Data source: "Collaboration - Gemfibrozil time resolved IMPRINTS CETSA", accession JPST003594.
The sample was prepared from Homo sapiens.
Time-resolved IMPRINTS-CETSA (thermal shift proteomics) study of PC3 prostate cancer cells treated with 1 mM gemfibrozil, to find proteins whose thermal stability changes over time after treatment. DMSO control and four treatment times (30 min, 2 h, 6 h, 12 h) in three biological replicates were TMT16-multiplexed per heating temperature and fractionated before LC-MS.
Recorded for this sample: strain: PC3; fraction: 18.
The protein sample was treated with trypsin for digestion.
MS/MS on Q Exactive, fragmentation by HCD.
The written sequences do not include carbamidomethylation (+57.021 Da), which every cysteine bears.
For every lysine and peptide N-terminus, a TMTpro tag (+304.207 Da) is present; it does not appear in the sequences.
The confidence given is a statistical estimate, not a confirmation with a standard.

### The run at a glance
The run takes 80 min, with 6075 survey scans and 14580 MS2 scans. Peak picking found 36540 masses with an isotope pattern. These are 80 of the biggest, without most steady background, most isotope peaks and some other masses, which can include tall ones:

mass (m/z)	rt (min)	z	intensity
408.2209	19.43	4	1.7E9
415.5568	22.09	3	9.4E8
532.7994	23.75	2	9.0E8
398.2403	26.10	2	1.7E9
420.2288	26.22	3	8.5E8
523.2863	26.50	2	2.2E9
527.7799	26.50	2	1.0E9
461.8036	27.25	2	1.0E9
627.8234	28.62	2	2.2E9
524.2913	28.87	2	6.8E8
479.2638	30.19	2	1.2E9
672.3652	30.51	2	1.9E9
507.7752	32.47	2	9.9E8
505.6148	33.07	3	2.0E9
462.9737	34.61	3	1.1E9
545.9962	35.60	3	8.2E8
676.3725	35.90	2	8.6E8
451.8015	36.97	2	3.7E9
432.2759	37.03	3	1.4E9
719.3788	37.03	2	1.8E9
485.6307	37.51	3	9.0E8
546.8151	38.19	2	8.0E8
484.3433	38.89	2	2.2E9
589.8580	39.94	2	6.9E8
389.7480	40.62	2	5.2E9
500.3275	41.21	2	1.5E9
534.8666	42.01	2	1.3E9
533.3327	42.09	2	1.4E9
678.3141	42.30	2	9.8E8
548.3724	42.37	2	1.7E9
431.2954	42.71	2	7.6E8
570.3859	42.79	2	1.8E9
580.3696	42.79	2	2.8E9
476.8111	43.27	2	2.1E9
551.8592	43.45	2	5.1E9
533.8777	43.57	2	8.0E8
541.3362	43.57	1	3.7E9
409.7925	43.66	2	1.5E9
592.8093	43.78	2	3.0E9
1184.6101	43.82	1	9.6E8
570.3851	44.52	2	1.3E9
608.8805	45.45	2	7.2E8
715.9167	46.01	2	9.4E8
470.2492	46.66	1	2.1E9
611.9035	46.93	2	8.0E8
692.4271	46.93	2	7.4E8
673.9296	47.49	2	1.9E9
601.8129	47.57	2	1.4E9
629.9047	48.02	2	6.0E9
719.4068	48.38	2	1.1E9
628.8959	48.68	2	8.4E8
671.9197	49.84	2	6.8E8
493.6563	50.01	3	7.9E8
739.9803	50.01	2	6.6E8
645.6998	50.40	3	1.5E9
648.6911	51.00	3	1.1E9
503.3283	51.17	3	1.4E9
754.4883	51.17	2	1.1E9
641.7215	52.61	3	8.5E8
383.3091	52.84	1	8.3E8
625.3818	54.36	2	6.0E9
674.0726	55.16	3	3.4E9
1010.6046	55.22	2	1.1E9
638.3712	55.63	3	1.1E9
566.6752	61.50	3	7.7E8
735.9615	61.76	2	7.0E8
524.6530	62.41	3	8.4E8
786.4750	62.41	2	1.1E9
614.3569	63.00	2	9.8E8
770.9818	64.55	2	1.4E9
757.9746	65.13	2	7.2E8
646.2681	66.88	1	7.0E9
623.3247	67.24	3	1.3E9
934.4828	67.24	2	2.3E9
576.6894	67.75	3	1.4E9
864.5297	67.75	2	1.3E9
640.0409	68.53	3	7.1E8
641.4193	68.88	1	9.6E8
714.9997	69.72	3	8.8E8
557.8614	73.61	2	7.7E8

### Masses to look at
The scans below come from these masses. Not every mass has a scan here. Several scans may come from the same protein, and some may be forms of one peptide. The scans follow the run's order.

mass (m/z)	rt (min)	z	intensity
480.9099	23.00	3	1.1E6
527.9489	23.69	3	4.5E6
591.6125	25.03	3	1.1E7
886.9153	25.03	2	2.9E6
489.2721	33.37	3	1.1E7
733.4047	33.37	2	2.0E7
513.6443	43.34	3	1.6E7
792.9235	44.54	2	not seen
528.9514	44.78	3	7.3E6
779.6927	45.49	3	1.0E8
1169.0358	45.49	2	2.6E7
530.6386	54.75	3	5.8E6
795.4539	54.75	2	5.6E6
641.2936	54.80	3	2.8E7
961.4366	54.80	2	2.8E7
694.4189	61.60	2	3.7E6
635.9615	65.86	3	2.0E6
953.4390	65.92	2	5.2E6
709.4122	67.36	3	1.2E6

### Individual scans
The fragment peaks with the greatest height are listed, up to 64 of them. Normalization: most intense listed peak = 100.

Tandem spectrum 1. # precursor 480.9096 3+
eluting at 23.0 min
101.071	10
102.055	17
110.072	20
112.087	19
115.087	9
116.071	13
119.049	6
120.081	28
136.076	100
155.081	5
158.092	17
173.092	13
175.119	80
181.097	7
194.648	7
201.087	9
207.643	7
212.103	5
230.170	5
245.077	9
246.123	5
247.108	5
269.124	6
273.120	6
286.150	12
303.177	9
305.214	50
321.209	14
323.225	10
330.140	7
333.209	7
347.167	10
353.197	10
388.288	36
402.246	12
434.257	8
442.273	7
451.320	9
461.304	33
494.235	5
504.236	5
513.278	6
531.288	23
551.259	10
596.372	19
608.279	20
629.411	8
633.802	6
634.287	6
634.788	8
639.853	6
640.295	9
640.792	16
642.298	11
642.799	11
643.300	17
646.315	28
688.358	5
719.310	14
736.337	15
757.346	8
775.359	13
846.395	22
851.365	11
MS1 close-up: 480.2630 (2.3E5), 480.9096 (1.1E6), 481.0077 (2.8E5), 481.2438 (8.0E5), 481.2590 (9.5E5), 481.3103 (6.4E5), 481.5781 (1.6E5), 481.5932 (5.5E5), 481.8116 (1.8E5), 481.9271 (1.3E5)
Top hit: ERDQGGFGDR [0.99]
Ions assigned:
101.071	10 Imm-Q
102.055	17 Imm-E
110.072	20 n/a
112.087	19 Imm-R-NH3
115.087	9 n/a
116.071	13 n/a
119.049	6 n/a
120.081	28 Imm-F
136.076	100 n/a
155.081	5 n/a
158.092	17 y1-NH3
173.092	13 n/a
175.119	80 y1
181.097	7 n/a
194.648	7 n/a
201.087	9 n/a
207.643	7 n/a
212.103	5 n/a
230.170	5 n/a
245.077	9 n/a
246.123	5 n/a
247.108	5 n/a
269.124	6 n/a
273.120	6 y2-NH3
286.150	12 n/a
303.177	9 n/a
305.214	50 intact tag
321.209	14 n/a
323.225	10 n/a
330.140	7 y3-NH3
333.209	7 n/a
347.167	10 y3
353.197	10 b3(2+)
388.288	36 n/a
402.246	12 n/a
434.257	8 b1
442.273	7 n/a
451.320	9 n/a
461.304	33 n/a
494.235	5 y4
504.236	5 y9(2+)
513.278	6 n/a
531.288	23 n/a
551.259	10 y5
596.372	19 n/a
608.279	20 y6
629.411	8 n/a
633.802	6 b9(2+)
634.287	6 n/a
634.788	8 n/a
639.853	6 n/a
640.295	9 n/a
640.792	16 n/a
642.298	11 n/a
642.799	11 n/a
643.300	17 n/a
646.315	28 n/a
688.358	5 b3-NH3
719.310	14 y7-NH3
736.337	15 y7
757.346	8 n/a
775.359	13 n/a
846.395	22 n/a
851.365	11 y8

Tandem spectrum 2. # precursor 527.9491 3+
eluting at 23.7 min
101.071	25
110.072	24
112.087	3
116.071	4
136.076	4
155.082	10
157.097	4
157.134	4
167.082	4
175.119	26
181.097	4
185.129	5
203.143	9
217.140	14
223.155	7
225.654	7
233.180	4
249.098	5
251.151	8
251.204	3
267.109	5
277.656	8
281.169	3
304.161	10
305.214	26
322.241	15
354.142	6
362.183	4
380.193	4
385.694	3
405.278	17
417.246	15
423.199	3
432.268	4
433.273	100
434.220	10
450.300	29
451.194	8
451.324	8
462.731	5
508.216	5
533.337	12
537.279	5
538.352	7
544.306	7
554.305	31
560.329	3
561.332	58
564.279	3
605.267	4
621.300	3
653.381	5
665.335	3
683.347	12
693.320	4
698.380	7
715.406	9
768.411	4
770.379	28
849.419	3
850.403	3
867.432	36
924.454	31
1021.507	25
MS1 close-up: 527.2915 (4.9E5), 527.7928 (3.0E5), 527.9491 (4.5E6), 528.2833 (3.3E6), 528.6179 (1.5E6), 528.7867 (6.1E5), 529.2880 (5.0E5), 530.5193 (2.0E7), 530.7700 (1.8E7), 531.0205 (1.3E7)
Top hit: QQPGPSEHIER [0.99]
Ions assigned:
101.071	25 Imm-Q
110.072	24 Imm-H
112.087	3 Imm-R-NH3
116.071	4 n/a
136.076	4 n/a
155.082	10 internal PG
157.097	4 n/a
157.134	4 n/a
167.082	4 n/a
175.119	26 y1
181.097	4 n/a
185.129	5 n/a
203.143	9 n/a
217.140	14 n/a
223.155	7 internal HI-CO
225.654	7 n/a
233.180	4 n/a
249.098	5 internal EH-H2O
251.151	8 internal HI
251.204	3 n/a
267.109	5 internal EH
277.656	8 y4(2+)
281.169	3 n/a
304.161	10 y2
305.214	26 intact tag
322.241	15 n/a
354.142	6 internal SEH
362.183	4 internal EHI-H2O
380.193	4 internal EHI
385.694	3 y6(2+)
405.278	17 a1
417.246	15 y3
423.199	3 n/a
432.268	4 n/a
433.273	100 b1
434.220	10 y7(2+)
450.300	29 n/a
451.194	8 internal PSEH
451.324	8 n/a
462.731	5 y8(2+)
508.216	5 n/a
533.337	12 a2
537.279	5 y4-NH3
538.352	7 n/a
544.306	7 b2-NH3
554.305	31 y4
560.329	3 n/a
561.332	58 b2
564.279	3 internal PSEHI
605.267	4 internal PGPSEH
621.300	3 n/a
653.381	5 n/a
665.335	3 y5-H2O
683.347	12 y5
693.320	4 internal PSEHIE
698.380	7 b4-NH3
715.406	9 b4
768.411	4 n/a
770.379	28 y6
849.419	3 y7-H2O
850.403	3 y7-NH3
867.432	36 y7
924.454	31 y8
1021.507	25 y9

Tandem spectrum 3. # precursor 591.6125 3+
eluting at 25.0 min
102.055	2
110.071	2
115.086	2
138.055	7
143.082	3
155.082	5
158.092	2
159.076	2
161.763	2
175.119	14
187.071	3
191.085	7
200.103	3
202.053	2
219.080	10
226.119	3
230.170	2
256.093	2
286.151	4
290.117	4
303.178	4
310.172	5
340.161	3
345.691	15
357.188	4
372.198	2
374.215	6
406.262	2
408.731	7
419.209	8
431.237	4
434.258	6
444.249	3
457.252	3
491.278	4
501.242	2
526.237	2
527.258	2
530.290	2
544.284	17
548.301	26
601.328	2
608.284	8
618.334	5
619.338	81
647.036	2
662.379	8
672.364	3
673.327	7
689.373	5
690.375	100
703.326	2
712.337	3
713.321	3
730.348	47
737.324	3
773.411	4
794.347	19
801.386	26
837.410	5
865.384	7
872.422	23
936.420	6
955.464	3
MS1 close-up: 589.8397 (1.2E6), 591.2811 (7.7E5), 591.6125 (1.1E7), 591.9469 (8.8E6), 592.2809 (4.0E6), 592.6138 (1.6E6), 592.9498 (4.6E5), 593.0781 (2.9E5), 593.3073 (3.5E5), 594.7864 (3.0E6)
Top hit: EGGAAM[Oxidation]AAGESM[Oxidation]AQR [0.99]
Ions assigned:
102.055	2 Imm-E
110.071	2 n/a
115.086	2 internal AA-CO
138.055	7 n/a
143.082	3 internal AA
155.082	5 n/a
158.092	2 y1-NH3
159.076	2 internal GE-CO
161.763	2 n/a
175.119	14 y1
187.071	3 internal GE
191.085	7 internal AM[Oxidation]-CO
200.103	3 internal AQ
202.053	2 n/a
219.080	10 internal AM[Oxidation]
226.119	3 n/a
230.170	2 n/a
256.093	2 n/a
286.151	4 y2-NH3
290.117	4 internal AAM[Oxidation]
303.178	4 y2
310.172	5 n/a
340.161	3 n/a
345.691	15 n/a
357.188	4 y3-NH3
372.198	2 n/a
374.215	6 y3
406.262	2 a1
408.731	7 n/a
419.209	8 n/a
431.237	4 n/a
434.258	6 b1
444.249	3 n/a
457.252	3 y4-CH4SO
491.278	4 b2
501.242	2 n/a
526.237	2 n/a
527.258	2 n/a
530.290	2 b3-H2O
544.284	17 y5-CH4SO
548.301	26 b3
601.328	2 b4-H2O
608.284	8 y5
618.334	5 n/a
619.338	81 b4
647.036	2 n/a
662.379	8 a5
672.364	3 b5-H2O
673.327	7 y6-CH4SO
689.373	5 n/a
690.375	100 b5
703.326	2 n/a
712.337	3 n/a
713.321	3 n/a
730.348	47 y7-CH4SO
737.324	3 y6
773.411	4 b6-CH4SO
794.347	19 y7
801.386	26 y8-CH4SO
837.410	5 b6
865.384	7 y8
872.422	23 y9-CH4SO
936.420	6 y9
955.464	3 n/a

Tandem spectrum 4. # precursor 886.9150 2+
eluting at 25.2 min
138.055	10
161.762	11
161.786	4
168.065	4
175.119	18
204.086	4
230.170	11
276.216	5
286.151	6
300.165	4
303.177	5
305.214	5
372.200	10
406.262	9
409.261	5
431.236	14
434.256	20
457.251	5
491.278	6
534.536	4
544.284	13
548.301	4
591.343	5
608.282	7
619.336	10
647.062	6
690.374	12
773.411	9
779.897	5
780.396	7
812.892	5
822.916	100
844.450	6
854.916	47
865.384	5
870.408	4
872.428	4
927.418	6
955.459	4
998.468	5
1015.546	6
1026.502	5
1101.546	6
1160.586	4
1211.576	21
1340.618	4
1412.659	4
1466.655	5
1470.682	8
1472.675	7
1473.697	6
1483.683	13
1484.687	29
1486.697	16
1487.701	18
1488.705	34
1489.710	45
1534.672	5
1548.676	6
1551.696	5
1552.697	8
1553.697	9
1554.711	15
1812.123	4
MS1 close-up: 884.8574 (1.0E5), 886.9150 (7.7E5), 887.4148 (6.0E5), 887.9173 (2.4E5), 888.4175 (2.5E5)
The same neutral mass as scan 3, at another charge and at about the same time. Shared peaks include scan 3's b2, b3, b4, b5, y1, y2, y5 and y8.
Top hit: EGGAAM[Oxidation]AAGESM[Oxidation]AQR [0.99]
Ions assigned:
138.055	10 n/a
161.762	11 n/a
161.786	4 n/a
168.065	4 n/a
175.119	18 y1
204.086	4 n/a
230.170	11 n/a
276.216	5 n/a
286.151	6 y2-NH3
300.165	4 n/a
303.177	5 y2
305.214	5 intact tag
372.200	10 n/a
406.262	9 a1
409.261	5 n/a
431.236	14 n/a
434.256	20 b1
457.251	5 y4-CH4SO
491.278	6 b2
534.536	4 n/a
544.284	13 y5-CH4SO
548.301	4 b3
591.343	5 a4
608.282	7 y5
619.336	10 b4
647.062	6 n/a
690.374	12 b5
773.411	9 b6-CH4SO
779.897	5 n/a
780.396	7 n/a
812.892	5 n/a
822.916	100 n/a
844.450	6 b7-CH4SO
854.916	47 p-CH4SO(2+)
865.384	5 y8
870.408	4 n/a
872.428	4 y9-CH4SO
927.418	6 n/a
955.459	4 n/a
998.468	5 n/a
1015.546	6 n/a
1026.502	5 n/a
1101.546	6 b10-CH4SO
1160.586	4 n/a
1211.576	21 n/a
1340.618	4 n/a
1412.659	4 n/a
1466.655	5 n/a
1470.682	8 n/a
1472.675	7 n/a
1473.697	6 n/a
1483.683	13 n/a
1484.687	29 n/a
1486.697	16 n/a
1487.701	18 n/a
1488.705	34 n/a
1489.710	45 n/a
1534.672	5 n/a
1548.676	6 n/a
1551.696	5 n/a
1552.697	8 n/a
1553.697	9 n/a
1554.711	15 n/a
1812.123	4 n/a

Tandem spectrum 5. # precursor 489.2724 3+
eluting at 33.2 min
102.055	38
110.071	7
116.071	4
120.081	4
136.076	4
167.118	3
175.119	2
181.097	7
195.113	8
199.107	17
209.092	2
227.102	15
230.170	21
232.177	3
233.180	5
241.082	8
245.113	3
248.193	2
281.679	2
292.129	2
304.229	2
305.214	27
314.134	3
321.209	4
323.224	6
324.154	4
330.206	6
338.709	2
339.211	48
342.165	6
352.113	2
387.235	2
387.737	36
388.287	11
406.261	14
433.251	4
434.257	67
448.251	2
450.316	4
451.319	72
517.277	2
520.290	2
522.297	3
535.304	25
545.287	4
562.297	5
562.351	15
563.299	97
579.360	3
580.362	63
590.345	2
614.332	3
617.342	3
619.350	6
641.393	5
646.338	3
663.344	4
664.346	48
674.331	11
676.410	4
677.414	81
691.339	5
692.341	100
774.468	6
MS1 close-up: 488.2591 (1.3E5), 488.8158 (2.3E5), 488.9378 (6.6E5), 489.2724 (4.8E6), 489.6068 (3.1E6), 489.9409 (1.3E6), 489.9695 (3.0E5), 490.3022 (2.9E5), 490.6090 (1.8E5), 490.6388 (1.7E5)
Top hit: EEEPPEK [0.98]
Ions assigned:
102.055	38 Imm-E
110.071	7 n/a
116.071	4 n/a
120.081	4 n/a
136.076	4 n/a
167.118	3 internal PP-CO
175.119	2 n/a
181.097	7 n/a
195.113	8 internal PP
199.107	17 internal EP-CO
209.092	2 internal EP-H2O
227.102	15 internal EP
230.170	21 n/a
232.177	3 n/a
233.180	5 n/a
241.082	8 n/a
245.113	3 n/a
248.193	2 n/a
281.679	2 y2-H2O(2+)
292.129	2 n/a
304.229	2 n/a
305.214	27 intact tag
314.134	3 n/a
321.209	4 n/a
323.224	6 n/a
324.154	4 internal EPP
330.206	6 y3-H2O(2+)
338.709	2 n/a
339.211	48 y3(2+)
342.165	6 n/a
352.113	2 n/a
387.235	2 n/a
387.737	36 y4(2+)
388.287	11 n/a
406.261	14 a1
433.251	4 n/a
434.257	67 b1
448.251	2 n/a
450.316	4 n/a
451.319	72 y1
517.277	2 n/a
520.290	2 n/a
522.297	3 n/a
535.304	25 a2
545.287	4 b2-H2O
562.297	5 n/a
562.351	15 y2-H2O
563.299	97 b2
579.360	3 n/a
580.362	63 y2
590.345	2 n/a
614.332	3 n/a
617.342	3 n/a
619.350	6 n/a
641.393	5 n/a
646.338	3 n/a
663.344	4 n/a
664.346	48 a3
674.331	11 b3-H2O
676.410	4 n/a
677.414	81 y3
691.339	5 n/a
692.341	100 b3
774.468	6 y4

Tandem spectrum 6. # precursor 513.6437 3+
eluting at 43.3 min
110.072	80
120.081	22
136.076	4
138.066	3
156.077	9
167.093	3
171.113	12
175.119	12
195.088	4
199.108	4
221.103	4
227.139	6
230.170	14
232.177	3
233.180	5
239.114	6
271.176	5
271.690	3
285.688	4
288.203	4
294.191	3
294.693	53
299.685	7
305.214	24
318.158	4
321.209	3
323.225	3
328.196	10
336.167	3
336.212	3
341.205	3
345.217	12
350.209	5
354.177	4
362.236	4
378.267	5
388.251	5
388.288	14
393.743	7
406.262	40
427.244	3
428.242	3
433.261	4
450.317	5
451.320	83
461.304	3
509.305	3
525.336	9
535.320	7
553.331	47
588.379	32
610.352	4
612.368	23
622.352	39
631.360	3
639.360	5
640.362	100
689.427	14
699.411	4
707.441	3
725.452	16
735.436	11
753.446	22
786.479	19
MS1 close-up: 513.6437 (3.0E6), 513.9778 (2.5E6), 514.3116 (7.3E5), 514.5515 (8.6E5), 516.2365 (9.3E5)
Top hit: TFSIPTHK [0.99]
Ions assigned:
110.072	80 Imm-H
120.081	22 Imm-F
136.076	4 n/a
138.066	3 n/a
156.077	9 n/a
167.093	3 n/a
171.113	12 internal PT-CO
175.119	12 n/a
195.088	4 n/a
199.108	4 internal PT
221.103	4 internal TH-H2O
227.139	6 n/a
230.170	14 n/a
232.177	3 n/a
233.180	5 n/a
239.114	6 internal TH
271.176	5 n/a
271.690	3 n/a
285.688	4 n/a
288.203	4 n/a
294.191	3 n/a
294.693	53 y2(2+)
299.685	7 n/a
305.214	24 intact tag
318.158	4 internal PTH-H2O
321.209	3 n/a
323.225	3 n/a
328.196	10 n/a
336.167	3 internal PTH
336.212	3 y3-H2O(2+)
341.205	3 n/a
345.217	12 y3(2+)
350.209	5 n/a
354.177	4 n/a
362.236	4 n/a
378.267	5 a1
388.251	5 n/a
388.288	14 n/a
393.743	7 y4(2+)
406.262	40 b1
427.244	3 n/a
428.242	3 n/a
433.261	4 n/a
450.317	5 n/a
451.320	83 y1
461.304	3 n/a
509.305	3 n/a
525.336	9 a2
535.320	7 b2-H2O
553.331	47 b2
588.379	32 y2
610.352	4 n/a
612.368	23 a3
622.352	39 b3-H2O
631.360	3 n/a
639.360	5 n/a
640.362	100 b3
689.427	14 y3
699.411	4 n/a
707.441	3 n/a
725.452	16 a4
735.436	11 b4-H2O
753.446	22 b4
786.479	19 y4

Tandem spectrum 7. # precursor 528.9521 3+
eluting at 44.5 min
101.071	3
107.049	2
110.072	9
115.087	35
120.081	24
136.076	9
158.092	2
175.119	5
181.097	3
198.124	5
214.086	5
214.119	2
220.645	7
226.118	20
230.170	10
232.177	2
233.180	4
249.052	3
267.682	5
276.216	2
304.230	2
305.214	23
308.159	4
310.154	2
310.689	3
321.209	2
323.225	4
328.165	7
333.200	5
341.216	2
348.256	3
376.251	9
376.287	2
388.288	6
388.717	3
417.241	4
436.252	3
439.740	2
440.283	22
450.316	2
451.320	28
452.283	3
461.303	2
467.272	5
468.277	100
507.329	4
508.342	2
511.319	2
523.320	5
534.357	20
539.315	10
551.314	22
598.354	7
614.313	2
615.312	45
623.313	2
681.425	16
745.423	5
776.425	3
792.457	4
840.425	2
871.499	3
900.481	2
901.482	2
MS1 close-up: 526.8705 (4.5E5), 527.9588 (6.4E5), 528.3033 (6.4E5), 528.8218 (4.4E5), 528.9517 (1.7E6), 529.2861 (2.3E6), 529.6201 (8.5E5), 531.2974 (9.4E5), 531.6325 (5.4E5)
Top hit: YM[Oxidation]PQFM[Oxidation]K [0.99]
Ions assigned:
101.071	3 Imm-Q
107.049	2 n/a
110.072	9 n/a
115.087	35 n/a
120.081	24 Imm-F
136.076	9 Imm-Y
158.092	2 n/a
175.119	5 n/a
181.097	3 n/a
198.124	5 internal PQ-CO
214.086	5 n/a
214.119	2 n/a
220.645	7 n/a
226.118	20 internal PQ
230.170	10 n/a
232.177	2 n/a
233.180	4 n/a
249.052	3 n/a
267.682	5 n/a
276.216	2 n/a
304.230	2 n/a
305.214	23 intact tag
308.159	4 n/a
310.154	2 n/a
310.689	3 n/a
321.209	2 n/a
323.225	4 n/a
328.165	7 n/a
333.200	5 n/a
341.216	2 n/a
348.256	3 n/a
376.251	9 n/a
376.287	2 n/a
388.288	6 n/a
388.717	3 n/a
417.241	4 n/a
436.252	3 n/a
439.740	2 n/a
440.283	22 a1
450.316	2 n/a
451.320	28 y1
452.283	3 n/a
461.303	2 n/a
467.272	5 n/a
468.277	100 b1
507.329	4 n/a
508.342	2 n/a
511.319	2 n/a
523.320	5 n/a
534.357	20 y2-CH4SO
539.315	10 n/a
551.314	22 b2-CH4SO
598.354	7 y2
614.313	2 n/a
615.312	45 b2
623.313	2 n/a
681.425	16 y3-CH4SO
745.423	5 y3
776.425	3 b4-CH4SO
792.457	4 n/a
840.425	2 b4
871.499	3 n/a
900.481	2 n/a
901.482	2 n/a

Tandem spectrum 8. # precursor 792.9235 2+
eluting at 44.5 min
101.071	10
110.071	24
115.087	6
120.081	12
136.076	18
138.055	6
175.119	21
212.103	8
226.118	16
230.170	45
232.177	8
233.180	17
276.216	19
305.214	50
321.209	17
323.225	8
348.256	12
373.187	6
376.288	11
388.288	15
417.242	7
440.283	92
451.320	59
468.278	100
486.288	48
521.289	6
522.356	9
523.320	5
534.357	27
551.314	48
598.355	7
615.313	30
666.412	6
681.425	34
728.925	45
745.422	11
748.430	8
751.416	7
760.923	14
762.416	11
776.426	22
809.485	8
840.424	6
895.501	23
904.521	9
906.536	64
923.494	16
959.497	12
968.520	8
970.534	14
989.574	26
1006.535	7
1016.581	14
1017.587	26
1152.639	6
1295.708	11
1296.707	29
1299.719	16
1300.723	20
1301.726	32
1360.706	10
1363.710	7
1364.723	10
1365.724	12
Same neutral mass as scan 7, in a different charge state and at about the same time. Recurring here: that scan's b1, b2, b4, y1, y2 and y3.
Top hit: YM[Oxidation]PQFM[Oxidation]K [0.98]
Ions assigned:
101.071	10 Imm-Q
110.071	24 n/a
115.087	6 n/a
120.081	12 Imm-F
136.076	18 Imm-Y
138.055	6 n/a
175.119	21 n/a
212.103	8 n/a
226.118	16 n/a
230.170	45 n/a
232.177	8 n/a
233.180	17 n/a
276.216	19 n/a
305.214	50 intact tag
321.209	17 n/a
323.225	8 n/a
348.256	12 n/a
373.187	6 internal PQF
376.288	11 n/a
388.288	15 n/a
417.242	7 n/a
440.283	92 a1
451.320	59 y1
468.278	100 b1
486.288	48 n/a
521.289	6 n/a
522.356	9 n/a
523.320	5 n/a
534.357	27 y2-CH4SO
551.314	48 b2-CH4SO
598.355	7 y2
615.313	30 b2
666.412	6 n/a
681.425	34 y3-CH4SO
728.925	45 n/a
745.422	11 y3
748.430	8 n/a
751.416	7 n/a
760.923	14 p-CH4SO(2+)
762.416	11 n/a
776.426	22 b4-CH4SO
809.485	8 y4-CH4SO
840.424	6 b4
895.501	23 n/a
904.521	9 n/a
906.536	64 y5-CH4SO
923.494	16 b5-CH4SO
959.497	12 n/a
968.520	8 n/a
970.534	14 y5
989.574	26 n/a
1006.535	7 n/a
1016.581	14 n/a
1017.587	26 n/a
1152.639	6 n/a
1295.708	11 n/a
1296.707	29 n/a
1299.719	16 n/a
1300.723	20 n/a
1301.726	32 n/a
1360.706	10 n/a
1363.710	7 n/a
1364.723	10 n/a
1365.724	12 n/a

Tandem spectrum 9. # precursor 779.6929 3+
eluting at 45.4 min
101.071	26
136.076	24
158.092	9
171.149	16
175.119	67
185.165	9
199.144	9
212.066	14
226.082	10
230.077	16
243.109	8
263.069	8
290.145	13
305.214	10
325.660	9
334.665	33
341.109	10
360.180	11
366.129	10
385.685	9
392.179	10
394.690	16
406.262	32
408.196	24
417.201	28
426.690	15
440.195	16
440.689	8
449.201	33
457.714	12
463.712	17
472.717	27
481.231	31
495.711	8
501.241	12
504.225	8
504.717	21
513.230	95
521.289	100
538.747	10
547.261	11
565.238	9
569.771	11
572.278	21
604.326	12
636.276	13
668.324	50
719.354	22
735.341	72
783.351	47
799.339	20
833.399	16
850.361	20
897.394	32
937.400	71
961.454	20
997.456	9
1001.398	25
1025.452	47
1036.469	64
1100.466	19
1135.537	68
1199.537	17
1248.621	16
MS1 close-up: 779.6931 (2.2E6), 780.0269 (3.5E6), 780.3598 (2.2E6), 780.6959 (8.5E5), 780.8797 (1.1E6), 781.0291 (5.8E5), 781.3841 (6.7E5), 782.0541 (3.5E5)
Top hit: TDM[Oxidation]DNQIVVSDYAQM[Oxidation]DR [0.99]
Ions assigned:
101.071	26 Imm-Q
136.076	24 Imm-Y
158.092	9 y1-NH3
171.149	16 n/a
175.119	67 y1
185.165	9 n/a
199.144	9 n/a
212.066	14 n/a
226.082	10 n/a
230.077	16 n/a
243.109	8 n/a
263.069	8 n/a
290.145	13 y2
305.214	10 intact tag
325.660	9 n/a
334.665	33 n/a
341.109	10 n/a
360.180	11 n/a
366.129	10 internal SDY
385.685	9 n/a
392.179	10 n/a
394.690	16 n/a
406.262	32 b1
408.196	24 n/a
417.201	28 n/a
426.690	15 n/a
440.195	16 n/a
440.689	8 n/a
449.201	33 n/a
457.714	12 n/a
463.712	17 n/a
472.717	27 n/a
481.231	31 n/a
495.711	8 n/a
501.241	12 y4-CH4SO
504.225	8 n/a
504.717	21 n/a
513.230	95 n/a
521.289	100 b2
538.747	10 n/a
547.261	11 n/a
565.238	9 y4
569.771	11 n/a
572.278	21 y5-CH4SO
604.326	12 b3-CH4SO
636.276	13 y5
668.324	50 b3
719.354	22 b4-CH4SO
735.341	72 y6-CH4SO
783.351	47 b4
799.339	20 y6
833.399	16 b5-CH4SO
850.361	20 n/a
897.394	32 b5
937.400	71 y8-CH4SO
961.454	20 b6-CH4SO
997.456	9 a6
1001.398	25 y8
1025.452	47 b6
1036.469	64 y9-CH4SO
1100.466	19 y9
1135.537	68 y10-CH4SO
1199.537	17 y10
1248.621	16 y11-CH4SO

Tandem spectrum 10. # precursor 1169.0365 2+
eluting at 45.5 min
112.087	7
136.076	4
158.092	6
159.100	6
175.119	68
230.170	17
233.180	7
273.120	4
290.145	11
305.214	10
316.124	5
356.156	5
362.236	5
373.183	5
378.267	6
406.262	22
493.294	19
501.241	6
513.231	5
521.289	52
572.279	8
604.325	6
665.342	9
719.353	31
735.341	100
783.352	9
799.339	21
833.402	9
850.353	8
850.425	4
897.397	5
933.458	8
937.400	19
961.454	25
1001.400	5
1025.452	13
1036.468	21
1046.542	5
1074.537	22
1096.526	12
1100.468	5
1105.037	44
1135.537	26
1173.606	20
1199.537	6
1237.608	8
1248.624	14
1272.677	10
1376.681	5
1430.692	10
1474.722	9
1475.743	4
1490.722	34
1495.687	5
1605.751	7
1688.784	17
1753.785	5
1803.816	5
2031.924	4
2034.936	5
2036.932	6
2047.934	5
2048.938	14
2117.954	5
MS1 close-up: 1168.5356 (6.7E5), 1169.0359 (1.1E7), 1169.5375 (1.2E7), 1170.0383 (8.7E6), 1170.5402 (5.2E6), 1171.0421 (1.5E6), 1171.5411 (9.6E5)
Same neutral mass as scan 9, in a different charge state and at about the same time. Shared peaks include scan 9's b5, b6, y1, y2, y6, y8, y9 and y10.
Top hit: TDM[Oxidation]DNQIVVSDYAQM[Oxidation]DR [0.99]
Ions assigned:
112.087	7 Imm-R-NH3
136.076	4 Imm-Y
158.092	6 y1-NH3
159.100	6 n/a
175.119	68 y1
230.170	17 n/a
233.180	7 n/a
273.120	4 y2-NH3
290.145	11 y2
305.214	10 intact tag
316.124	5 n/a
356.156	5 n/a
362.236	5 n/a
373.183	5 y3-CH4SO
378.267	6 a1
406.262	22 b1
493.294	19 a2
501.241	6 y4-CH4SO
513.231	5 n/a
521.289	52 b2
572.279	8 y5-CH4SO
604.325	6 b3-CH4SO
665.342	9 n/a
719.353	31 b4-CH4SO
735.341	100 y6-CH4SO
783.352	9 b4
799.339	21 y6
833.402	9 n/a
850.353	8 n/a
850.425	4 n/a
897.397	5 b5
933.458	8 n/a
937.400	19 y8-CH4SO
961.454	25 b6-CH4SO
1001.400	5 y8
1025.452	13 b6
1036.468	21 y9-CH4SO
1046.542	5 n/a
1074.537	22 b7-CH4SO
1096.526	12 n/a
1100.468	5 y9
1105.037	44 n/a
1135.537	26 y10-CH4SO
1173.606	20 b8-CH4SO
1199.537	6 y10
1237.608	8 b8
1248.624	14 y11-CH4SO
1272.677	10 b9-CH4SO
1376.681	5 y12-CH4SO
1430.692	10 n/a
1474.722	9 n/a
1475.743	4 n/a
1490.722	34 y13-CH4SO
1495.687	5 n/a
1605.751	7 y14-CH4SO
1688.784	17 n/a
1753.785	5 n/a
1803.816	5 n/a
2031.924	4 n/a
2034.936	5 n/a
2036.932	6 n/a
2047.934	5 b15
2048.938	14 n/a
2117.954	5 n/a

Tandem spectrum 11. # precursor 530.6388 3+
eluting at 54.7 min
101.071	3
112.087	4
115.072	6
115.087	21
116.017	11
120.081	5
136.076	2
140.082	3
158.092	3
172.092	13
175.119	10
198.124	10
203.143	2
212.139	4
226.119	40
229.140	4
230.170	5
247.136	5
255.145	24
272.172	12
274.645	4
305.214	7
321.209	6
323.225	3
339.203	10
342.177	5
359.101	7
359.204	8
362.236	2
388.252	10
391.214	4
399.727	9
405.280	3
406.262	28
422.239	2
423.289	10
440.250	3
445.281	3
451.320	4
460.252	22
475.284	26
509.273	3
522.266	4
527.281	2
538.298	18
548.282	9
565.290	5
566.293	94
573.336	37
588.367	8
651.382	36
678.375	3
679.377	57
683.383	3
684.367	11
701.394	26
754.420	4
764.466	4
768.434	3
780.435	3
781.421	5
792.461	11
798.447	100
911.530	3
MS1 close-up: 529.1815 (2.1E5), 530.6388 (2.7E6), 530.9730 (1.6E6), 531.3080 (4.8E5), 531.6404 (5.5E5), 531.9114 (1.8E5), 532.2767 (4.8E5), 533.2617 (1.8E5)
Top hit: TCLLPQLTSPR [0.99]
Ions assigned:
101.071	3 Imm-Q
112.087	4 Imm-R-NH3
115.072	6 n/a
115.087	21 n/a
116.017	11 n/a
120.081	5 n/a
136.076	2 n/a
140.082	3 n/a
158.092	3 y1-NH3
172.092	13 n/a
175.119	10 y1
198.124	10 internal PQ-CO
203.143	2 n/a
212.139	4 n/a
226.119	40 internal PQ
229.140	4 n/a
230.170	5 n/a
247.136	5 n/a
255.145	24 y2-NH3
272.172	12 y2
274.645	4 n/a
305.214	7 intact tag
321.209	6 n/a
323.225	3 n/a
339.203	10 internal LPQ
342.177	5 y3-NH3
359.101	7 n/a
359.204	8 y3
362.236	2 n/a
388.252	10 n/a
391.214	4 y7-NH3(2+)
399.727	9 y7(2+)
405.280	3 n/a
406.262	28 b1
422.239	2 n/a
423.289	10 n/a
440.250	3 internal PQLT
445.281	3 n/a
451.320	4 n/a
460.252	22 y4
475.284	26 n/a
509.273	3 n/a
522.266	4 n/a
527.281	2 internal PQLTS
538.298	18 a2
548.282	9 b2-H2O
565.290	5 n/a
566.293	94 b2
573.336	37 y5
588.367	8 n/a
651.382	36 a3
678.375	3 n/a
679.377	57 b3
683.383	3 y6-H2O
684.367	11 y6-NH3
701.394	26 y6
754.420	4 n/a
764.466	4 a4
768.434	3 n/a
780.435	3 y7-H2O
781.421	5 y7-NH3
792.461	11 b4
798.447	100 y7
911.530	3 y8

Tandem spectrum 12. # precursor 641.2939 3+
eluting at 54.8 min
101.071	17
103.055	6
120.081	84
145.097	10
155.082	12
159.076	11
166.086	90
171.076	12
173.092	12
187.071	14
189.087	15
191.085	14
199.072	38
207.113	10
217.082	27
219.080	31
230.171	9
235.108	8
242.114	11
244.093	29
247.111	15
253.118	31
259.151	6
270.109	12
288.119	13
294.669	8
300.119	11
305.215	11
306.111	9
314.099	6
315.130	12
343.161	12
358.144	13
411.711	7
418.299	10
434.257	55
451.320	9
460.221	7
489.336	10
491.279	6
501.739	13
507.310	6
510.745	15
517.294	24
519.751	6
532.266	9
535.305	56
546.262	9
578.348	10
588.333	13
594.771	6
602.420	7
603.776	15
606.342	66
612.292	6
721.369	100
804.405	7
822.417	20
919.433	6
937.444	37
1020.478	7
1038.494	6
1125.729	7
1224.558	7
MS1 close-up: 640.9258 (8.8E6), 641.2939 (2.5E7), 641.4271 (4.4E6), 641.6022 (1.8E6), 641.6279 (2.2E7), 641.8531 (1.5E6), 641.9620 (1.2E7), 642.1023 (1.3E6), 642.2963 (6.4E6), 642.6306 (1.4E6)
Top hit: ETADTDTADQVM[Oxidation]ASF [0.99]
Ions assigned:
101.071	17 Imm-Q
103.055	6 n/a
120.081	84 Imm-F
145.097	10 internal TA-CO
155.082	12 internal TA-H2O
159.076	11 internal AS
166.086	90 y1
171.076	12 n/a
173.092	12 internal TA
187.071	14 internal AD
189.087	15 internal DT-CO
191.085	14 internal M[Oxidation]A-CO
199.072	38 internal DT-H2O
207.113	10 n/a
217.082	27 internal DT
219.080	31 internal M[Oxidation]A
230.171	9 n/a
235.108	8 y2-H2O
242.114	11 n/a
244.093	29 internal DQ
247.111	15 internal VM[Oxidation]
253.118	31 y2
259.151	6 n/a
270.109	12 internal TAD-H2O
288.119	13 internal TAD
294.669	8 n/a
300.119	11 n/a
305.215	11 intact tag
306.111	9 internal M[Oxidation]AS
314.099	6 n/a
315.130	12 internal ADQ
343.161	12 internal DQV
358.144	13 n/a
411.711	7 n/a
418.299	10 n/a
434.257	55 b1
451.320	9 n/a
460.221	7 n/a
489.336	10 n/a
491.279	6 n/a
501.739	13 n/a
507.310	6 a2
510.745	15 n/a
517.294	24 b2-H2O
519.751	6 n/a
532.266	9 n/a
535.305	56 b2
546.262	9 n/a
578.348	10 a3
588.333	13 b3-H2O
594.771	6 n/a
602.420	7 n/a
603.776	15 n/a
606.342	66 b3
612.292	6 n/a
721.369	100 b4
804.405	7 b5-H2O
822.417	20 b5
919.433	6 b6-H2O
937.444	37 b6
1020.478	7 b7-H2O
1038.494	6 b7
1125.729	7 n/a
1224.558	7 b9

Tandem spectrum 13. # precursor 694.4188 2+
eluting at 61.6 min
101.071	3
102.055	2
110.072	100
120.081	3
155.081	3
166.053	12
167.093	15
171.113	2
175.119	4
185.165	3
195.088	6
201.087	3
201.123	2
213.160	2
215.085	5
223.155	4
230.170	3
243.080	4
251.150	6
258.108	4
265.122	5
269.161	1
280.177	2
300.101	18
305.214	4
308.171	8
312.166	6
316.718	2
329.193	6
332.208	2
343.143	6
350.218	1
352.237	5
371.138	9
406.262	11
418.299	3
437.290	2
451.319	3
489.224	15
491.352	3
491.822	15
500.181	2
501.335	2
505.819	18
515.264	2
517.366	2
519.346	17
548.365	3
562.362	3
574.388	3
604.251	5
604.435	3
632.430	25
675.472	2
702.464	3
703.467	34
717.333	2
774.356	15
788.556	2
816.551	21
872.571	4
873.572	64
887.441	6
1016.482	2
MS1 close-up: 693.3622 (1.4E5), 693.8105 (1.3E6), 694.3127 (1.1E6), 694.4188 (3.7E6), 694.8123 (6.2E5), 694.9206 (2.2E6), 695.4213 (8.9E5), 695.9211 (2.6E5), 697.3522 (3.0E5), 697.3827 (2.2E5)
Top hit: TIIALGHLVM[Oxidation] [0.99]
Ions assigned:
101.071	3 n/a
102.055	2 y1-CH4SO
110.072	100 Imm-H
120.081	3 n/a
155.081	3 n/a
166.053	12 y1
167.093	15 internal GH-CO
171.113	2 internal LG
175.119	4 n/a
185.165	3 internal LV-CO
195.088	6 internal GH
201.087	3 n/a
201.123	2 y2-CH4SO
213.160	2 internal LV
215.085	5 n/a
223.155	4 internal HL-CO
230.170	3 n/a
243.080	4 n/a
251.150	6 internal HL
258.108	4 n/a
265.122	5 y2
269.161	1 n/a
280.177	2 n/a
300.101	18 n/a
305.214	4 intact tag
308.171	8 internal LGH
312.166	6 n/a
316.718	2 n/a
329.193	6 n/a
332.208	2 n/a
343.143	6 n/a
350.218	1 internal HLV
352.237	5 n/a
371.138	9 n/a
406.262	11 b1
418.299	3 n/a
437.290	2 n/a
451.319	3 n/a
489.224	15 n/a
491.352	3 a2
491.822	15 n/a
500.181	2 n/a
501.335	2 b2-H2O
505.819	18 b7(2+)
515.264	2 y4
517.366	2 n/a
519.346	17 b2
548.365	3 n/a
562.362	3 b8(2+)
574.388	3 n/a
604.251	5 n/a
604.435	3 a3
632.430	25 b3
675.472	2 a4
702.464	3 n/a
703.467	34 b4
717.333	2 n/a
774.356	15 n/a
788.556	2 a5
816.551	21 b5
872.571	4 n/a
873.572	64 b6
887.441	6 n/a
1016.482	2 n/a

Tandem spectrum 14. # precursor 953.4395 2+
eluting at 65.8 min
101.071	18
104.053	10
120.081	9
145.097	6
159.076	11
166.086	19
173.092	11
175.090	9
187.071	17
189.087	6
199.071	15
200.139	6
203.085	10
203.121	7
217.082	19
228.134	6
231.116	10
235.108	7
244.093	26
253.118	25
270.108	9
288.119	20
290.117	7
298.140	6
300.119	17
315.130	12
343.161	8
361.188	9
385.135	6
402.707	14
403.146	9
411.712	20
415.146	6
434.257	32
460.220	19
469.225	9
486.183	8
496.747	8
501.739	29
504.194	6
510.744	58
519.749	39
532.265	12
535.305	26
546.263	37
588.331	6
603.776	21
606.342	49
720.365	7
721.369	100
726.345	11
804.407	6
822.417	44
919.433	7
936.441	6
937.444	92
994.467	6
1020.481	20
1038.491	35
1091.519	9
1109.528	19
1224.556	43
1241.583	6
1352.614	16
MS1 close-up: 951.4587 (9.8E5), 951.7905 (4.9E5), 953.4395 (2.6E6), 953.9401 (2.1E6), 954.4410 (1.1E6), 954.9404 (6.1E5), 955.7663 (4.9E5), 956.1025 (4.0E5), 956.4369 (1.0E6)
Against scan 12, this peptide measures about 16.00 Da lighter. Recurring here: that scan's b3, b4, b5, b6, b7, b9, y1 and y2.
Top hit: ETADTDTADQVMASF [0.99]
Ions assigned:
101.071	18 Imm-Q
104.053	10 Imm-M
120.081	9 Imm-F
145.097	6 internal TA-CO
159.076	11 internal AS
166.086	19 y1
173.092	11 internal TA
175.090	9 internal MA-CO
187.071	17 internal AD
189.087	6 internal DT-CO
199.071	15 internal DT-H2O
200.139	6 internal QV-CO
203.085	10 internal MA
203.121	7 internal VM-CO
217.082	19 internal DT
228.134	6 internal QV
231.116	10 internal VM
235.108	7 y2-H2O
244.093	26 internal DQ
253.118	25 y2
270.108	9 internal TAD-H2O
288.119	20 internal TAD
290.117	7 internal MAS
298.140	6 n/a
300.119	17 n/a
315.130	12 internal ADQ
343.161	8 internal DQV
361.188	9 n/a
385.135	6 n/a
402.707	14 n/a
403.146	9 internal ADTD
411.712	20 n/a
415.146	6 n/a
434.257	32 b1
460.220	19 n/a
469.225	9 n/a
486.183	8 n/a
496.747	8 n/a
501.739	29 n/a
504.194	6 n/a
510.744	58 n/a
519.749	39 n/a
532.265	12 n/a
535.305	26 b2
546.263	37 n/a
588.331	6 b3-H2O
603.776	21 n/a
606.342	49 b3
720.365	7 n/a
721.369	100 b4
726.345	11 n/a
804.407	6 b5-H2O
822.417	44 b5
919.433	7 b6-H2O
936.441	6 n/a
937.444	92 b6
994.467	6 n/a
1020.481	20 b7-H2O
1038.491	35 b7
1091.519	9 b8-H2O
1109.528	19 b8
1224.556	43 b9
1241.583	6 n/a
1352.614	16 b10

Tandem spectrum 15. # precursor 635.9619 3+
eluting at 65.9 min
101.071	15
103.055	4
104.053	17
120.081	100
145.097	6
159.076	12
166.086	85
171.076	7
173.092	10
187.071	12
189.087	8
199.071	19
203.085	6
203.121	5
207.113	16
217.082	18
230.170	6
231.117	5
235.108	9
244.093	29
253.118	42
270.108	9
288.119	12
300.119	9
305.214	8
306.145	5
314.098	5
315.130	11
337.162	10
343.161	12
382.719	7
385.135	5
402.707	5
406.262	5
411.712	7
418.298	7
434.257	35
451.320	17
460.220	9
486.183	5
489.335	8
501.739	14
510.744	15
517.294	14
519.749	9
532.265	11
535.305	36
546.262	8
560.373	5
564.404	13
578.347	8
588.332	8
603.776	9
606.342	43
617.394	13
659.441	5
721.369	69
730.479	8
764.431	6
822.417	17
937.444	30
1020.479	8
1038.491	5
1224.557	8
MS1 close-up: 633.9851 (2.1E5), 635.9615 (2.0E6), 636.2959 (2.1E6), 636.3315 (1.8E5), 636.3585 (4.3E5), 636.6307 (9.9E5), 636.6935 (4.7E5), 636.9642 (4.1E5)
The same neutral mass as scan 14, in a different charge state and at about the same time. The peaks in common include that scan's b3, b4, b5, b6, b7, b9, y1 and y2.
Top hit: ETADTDTADQVMASF [0.99]
Ions assigned:
101.071	15 Imm-Q
103.055	4 n/a
104.053	17 Imm-M
120.081	100 Imm-F
145.097	6 internal TA-CO
159.076	12 internal AS
166.086	85 y1
171.076	7 n/a
173.092	10 internal TA
187.071	12 internal AD
189.087	8 internal DT-CO
199.071	19 internal DT-H2O
203.085	6 internal MA
203.121	5 internal VM-CO
207.113	16 n/a
217.082	18 internal DT
230.170	6 n/a
231.117	5 internal VM
235.108	9 y2-H2O
244.093	29 internal DQ
253.118	42 y2
270.108	9 internal TAD-H2O
288.119	12 internal TAD
300.119	9 n/a
305.214	8 intact tag
306.145	5 y3-H2O
314.098	5 n/a
315.130	11 internal ADQ
337.162	10 n/a
343.161	12 internal DQV
382.719	7 n/a
385.135	5 n/a
402.707	5 n/a
406.262	5 a1
411.712	7 n/a
418.298	7 n/a
434.257	35 b1
451.320	17 n/a
460.220	9 n/a
486.183	5 n/a
489.335	8 n/a
501.739	14 n/a
510.744	15 n/a
517.294	14 b2-H2O
519.749	9 n/a
532.265	11 n/a
535.305	36 b2
546.262	8 n/a
560.373	5 n/a
564.404	13 n/a
578.347	8 a3
588.332	8 b3-H2O
603.776	9 n/a
606.342	43 b3
617.394	13 n/a
659.441	5 n/a
721.369	69 b4
730.479	8 n/a
764.431	6 n/a
822.417	17 b5
937.444	30 b6
1020.479	8 b7-H2O
1038.491	5 b7
1224.557	8 b9

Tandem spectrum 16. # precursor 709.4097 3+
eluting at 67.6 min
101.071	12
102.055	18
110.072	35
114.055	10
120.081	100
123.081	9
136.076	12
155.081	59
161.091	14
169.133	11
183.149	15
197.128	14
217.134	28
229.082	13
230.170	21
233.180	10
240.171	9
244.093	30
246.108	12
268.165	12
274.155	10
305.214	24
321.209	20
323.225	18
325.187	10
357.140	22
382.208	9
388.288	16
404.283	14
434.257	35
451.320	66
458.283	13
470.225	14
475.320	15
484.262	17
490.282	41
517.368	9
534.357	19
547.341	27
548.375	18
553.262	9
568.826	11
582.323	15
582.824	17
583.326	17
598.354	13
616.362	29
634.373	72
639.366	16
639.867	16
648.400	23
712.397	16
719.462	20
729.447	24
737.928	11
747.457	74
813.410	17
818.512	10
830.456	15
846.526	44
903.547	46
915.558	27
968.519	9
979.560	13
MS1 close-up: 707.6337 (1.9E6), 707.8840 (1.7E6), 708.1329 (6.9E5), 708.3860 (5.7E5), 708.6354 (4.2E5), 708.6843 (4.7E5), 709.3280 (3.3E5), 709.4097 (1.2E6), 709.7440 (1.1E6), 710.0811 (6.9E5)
Top hit: ELSLVGPFPGLNM[Oxidation]K [0.99]
Ions assigned:
101.071	12 n/a
102.055	18 Imm-E
110.072	35 n/a
114.055	10 n/a
120.081	100 Imm-F
123.081	9 n/a
136.076	12 n/a
155.081	59 internal GP
161.091	14 n/a
169.133	11 n/a
183.149	15 n/a
197.128	14 n/a
217.134	28 n/a
229.082	13 n/a
230.170	21 n/a
233.180	10 n/a
240.171	9 n/a
244.093	30 n/a
246.108	12 n/a
268.165	12 internal PGL
274.155	10 n/a
305.214	24 intact tag
321.209	20 n/a
323.225	18 n/a
325.187	10 n/a
357.140	22 n/a
382.208	9 internal PGLN
388.288	16 n/a
404.283	14 n/a
434.257	35 b1
451.320	66 y1
458.283	13 y6-CH4SO(2+)
470.225	14 n/a
475.320	15 n/a
484.262	17 n/a
490.282	41 y6(2+)
517.368	9 n/a
534.357	19 y2-CH4SO
547.341	27 b2
548.375	18 n/a
553.262	9 n/a
568.826	11 n/a
582.323	15 n/a
582.824	17 n/a
583.326	17 n/a
598.354	13 y2
616.362	29 b3-H2O
634.373	72 b3
639.366	16 n/a
639.867	16 n/a
648.400	23 y3-CH4SO
712.397	16 y3
719.462	20 a4
729.447	24 b4-H2O
737.928	11 n/a
747.457	74 b4
813.410	17 n/a
818.512	10 n/a
830.456	15 n/a
846.526	44 b5
903.547	46 b6
915.558	27 y6-CH4SO
968.519	9 n/a
979.560	13 y6

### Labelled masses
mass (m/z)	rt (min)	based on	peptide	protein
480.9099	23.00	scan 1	ERDQGGFGDR	KHSRP
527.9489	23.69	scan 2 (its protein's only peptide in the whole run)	QQPGPSEHIER	VASP (rests on one peptide)
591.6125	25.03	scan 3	EGGAAM[Oxidation]AAGESM[Oxidation]AQR	REXO2
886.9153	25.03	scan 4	EGGAAM[Oxidation]AAGESM[Oxidation]AQR	REXO2
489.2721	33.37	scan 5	EEEPPEK	SARNP
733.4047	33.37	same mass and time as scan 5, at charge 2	EEEPPEK	SARNP
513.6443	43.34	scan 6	TFSIPTHK	KHSRP
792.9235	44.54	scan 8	YM[Oxidation]PQFM[Oxidation]K	REXO2
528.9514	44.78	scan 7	YM[Oxidation]PQFM[Oxidation]K	REXO2
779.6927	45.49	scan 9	TDM[Oxidation]DNQIVVSDYAQM[Oxidation]DR	CCT4
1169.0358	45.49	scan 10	TDM[Oxidation]DNQIVVSDYAQM[Oxidation]DR	CCT4
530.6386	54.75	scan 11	TCLLPQLTSPR	CAND1
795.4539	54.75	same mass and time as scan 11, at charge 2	TCLLPQLTSPR	CAND1
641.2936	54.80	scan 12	ETADTDTADQVM[Oxidation]ASF	ACTN1
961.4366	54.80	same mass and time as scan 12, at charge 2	ETADTDTADQVM[Oxidation]ASF	ACTN1
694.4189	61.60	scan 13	TIIALGHLVM[Oxidation]	CAND1
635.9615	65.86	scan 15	ETADTDTADQVMASF	ACTN1
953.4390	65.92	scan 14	ETADTDTADQVMASF	ACTN1
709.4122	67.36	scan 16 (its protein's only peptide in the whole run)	ELSLVGPFPGLNM[Oxidation]K	CPVL (rests on one peptide)

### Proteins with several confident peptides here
- Scans 1 and 6: 2 peptides of Far upstream element-binding protein 2 (KHSRP, Q92945). These scans cover residues 305-314 and 428-435 of its 711 residues.
- Scans 3, 4, 7 and 8: 2 peptides of Oligoribonuclease, mitochondrial (REXO2, Q9Y3B8). These scans cover residues 28-42 and 154-160 of its 237 residues.
- Scans 11 and 13: 2 peptides of Cullin-associated NEDD8-dissociated protein 1 (CAND1, Q86VP6). These scans cover residues 178-188 and 195-204 of its 1230 residues.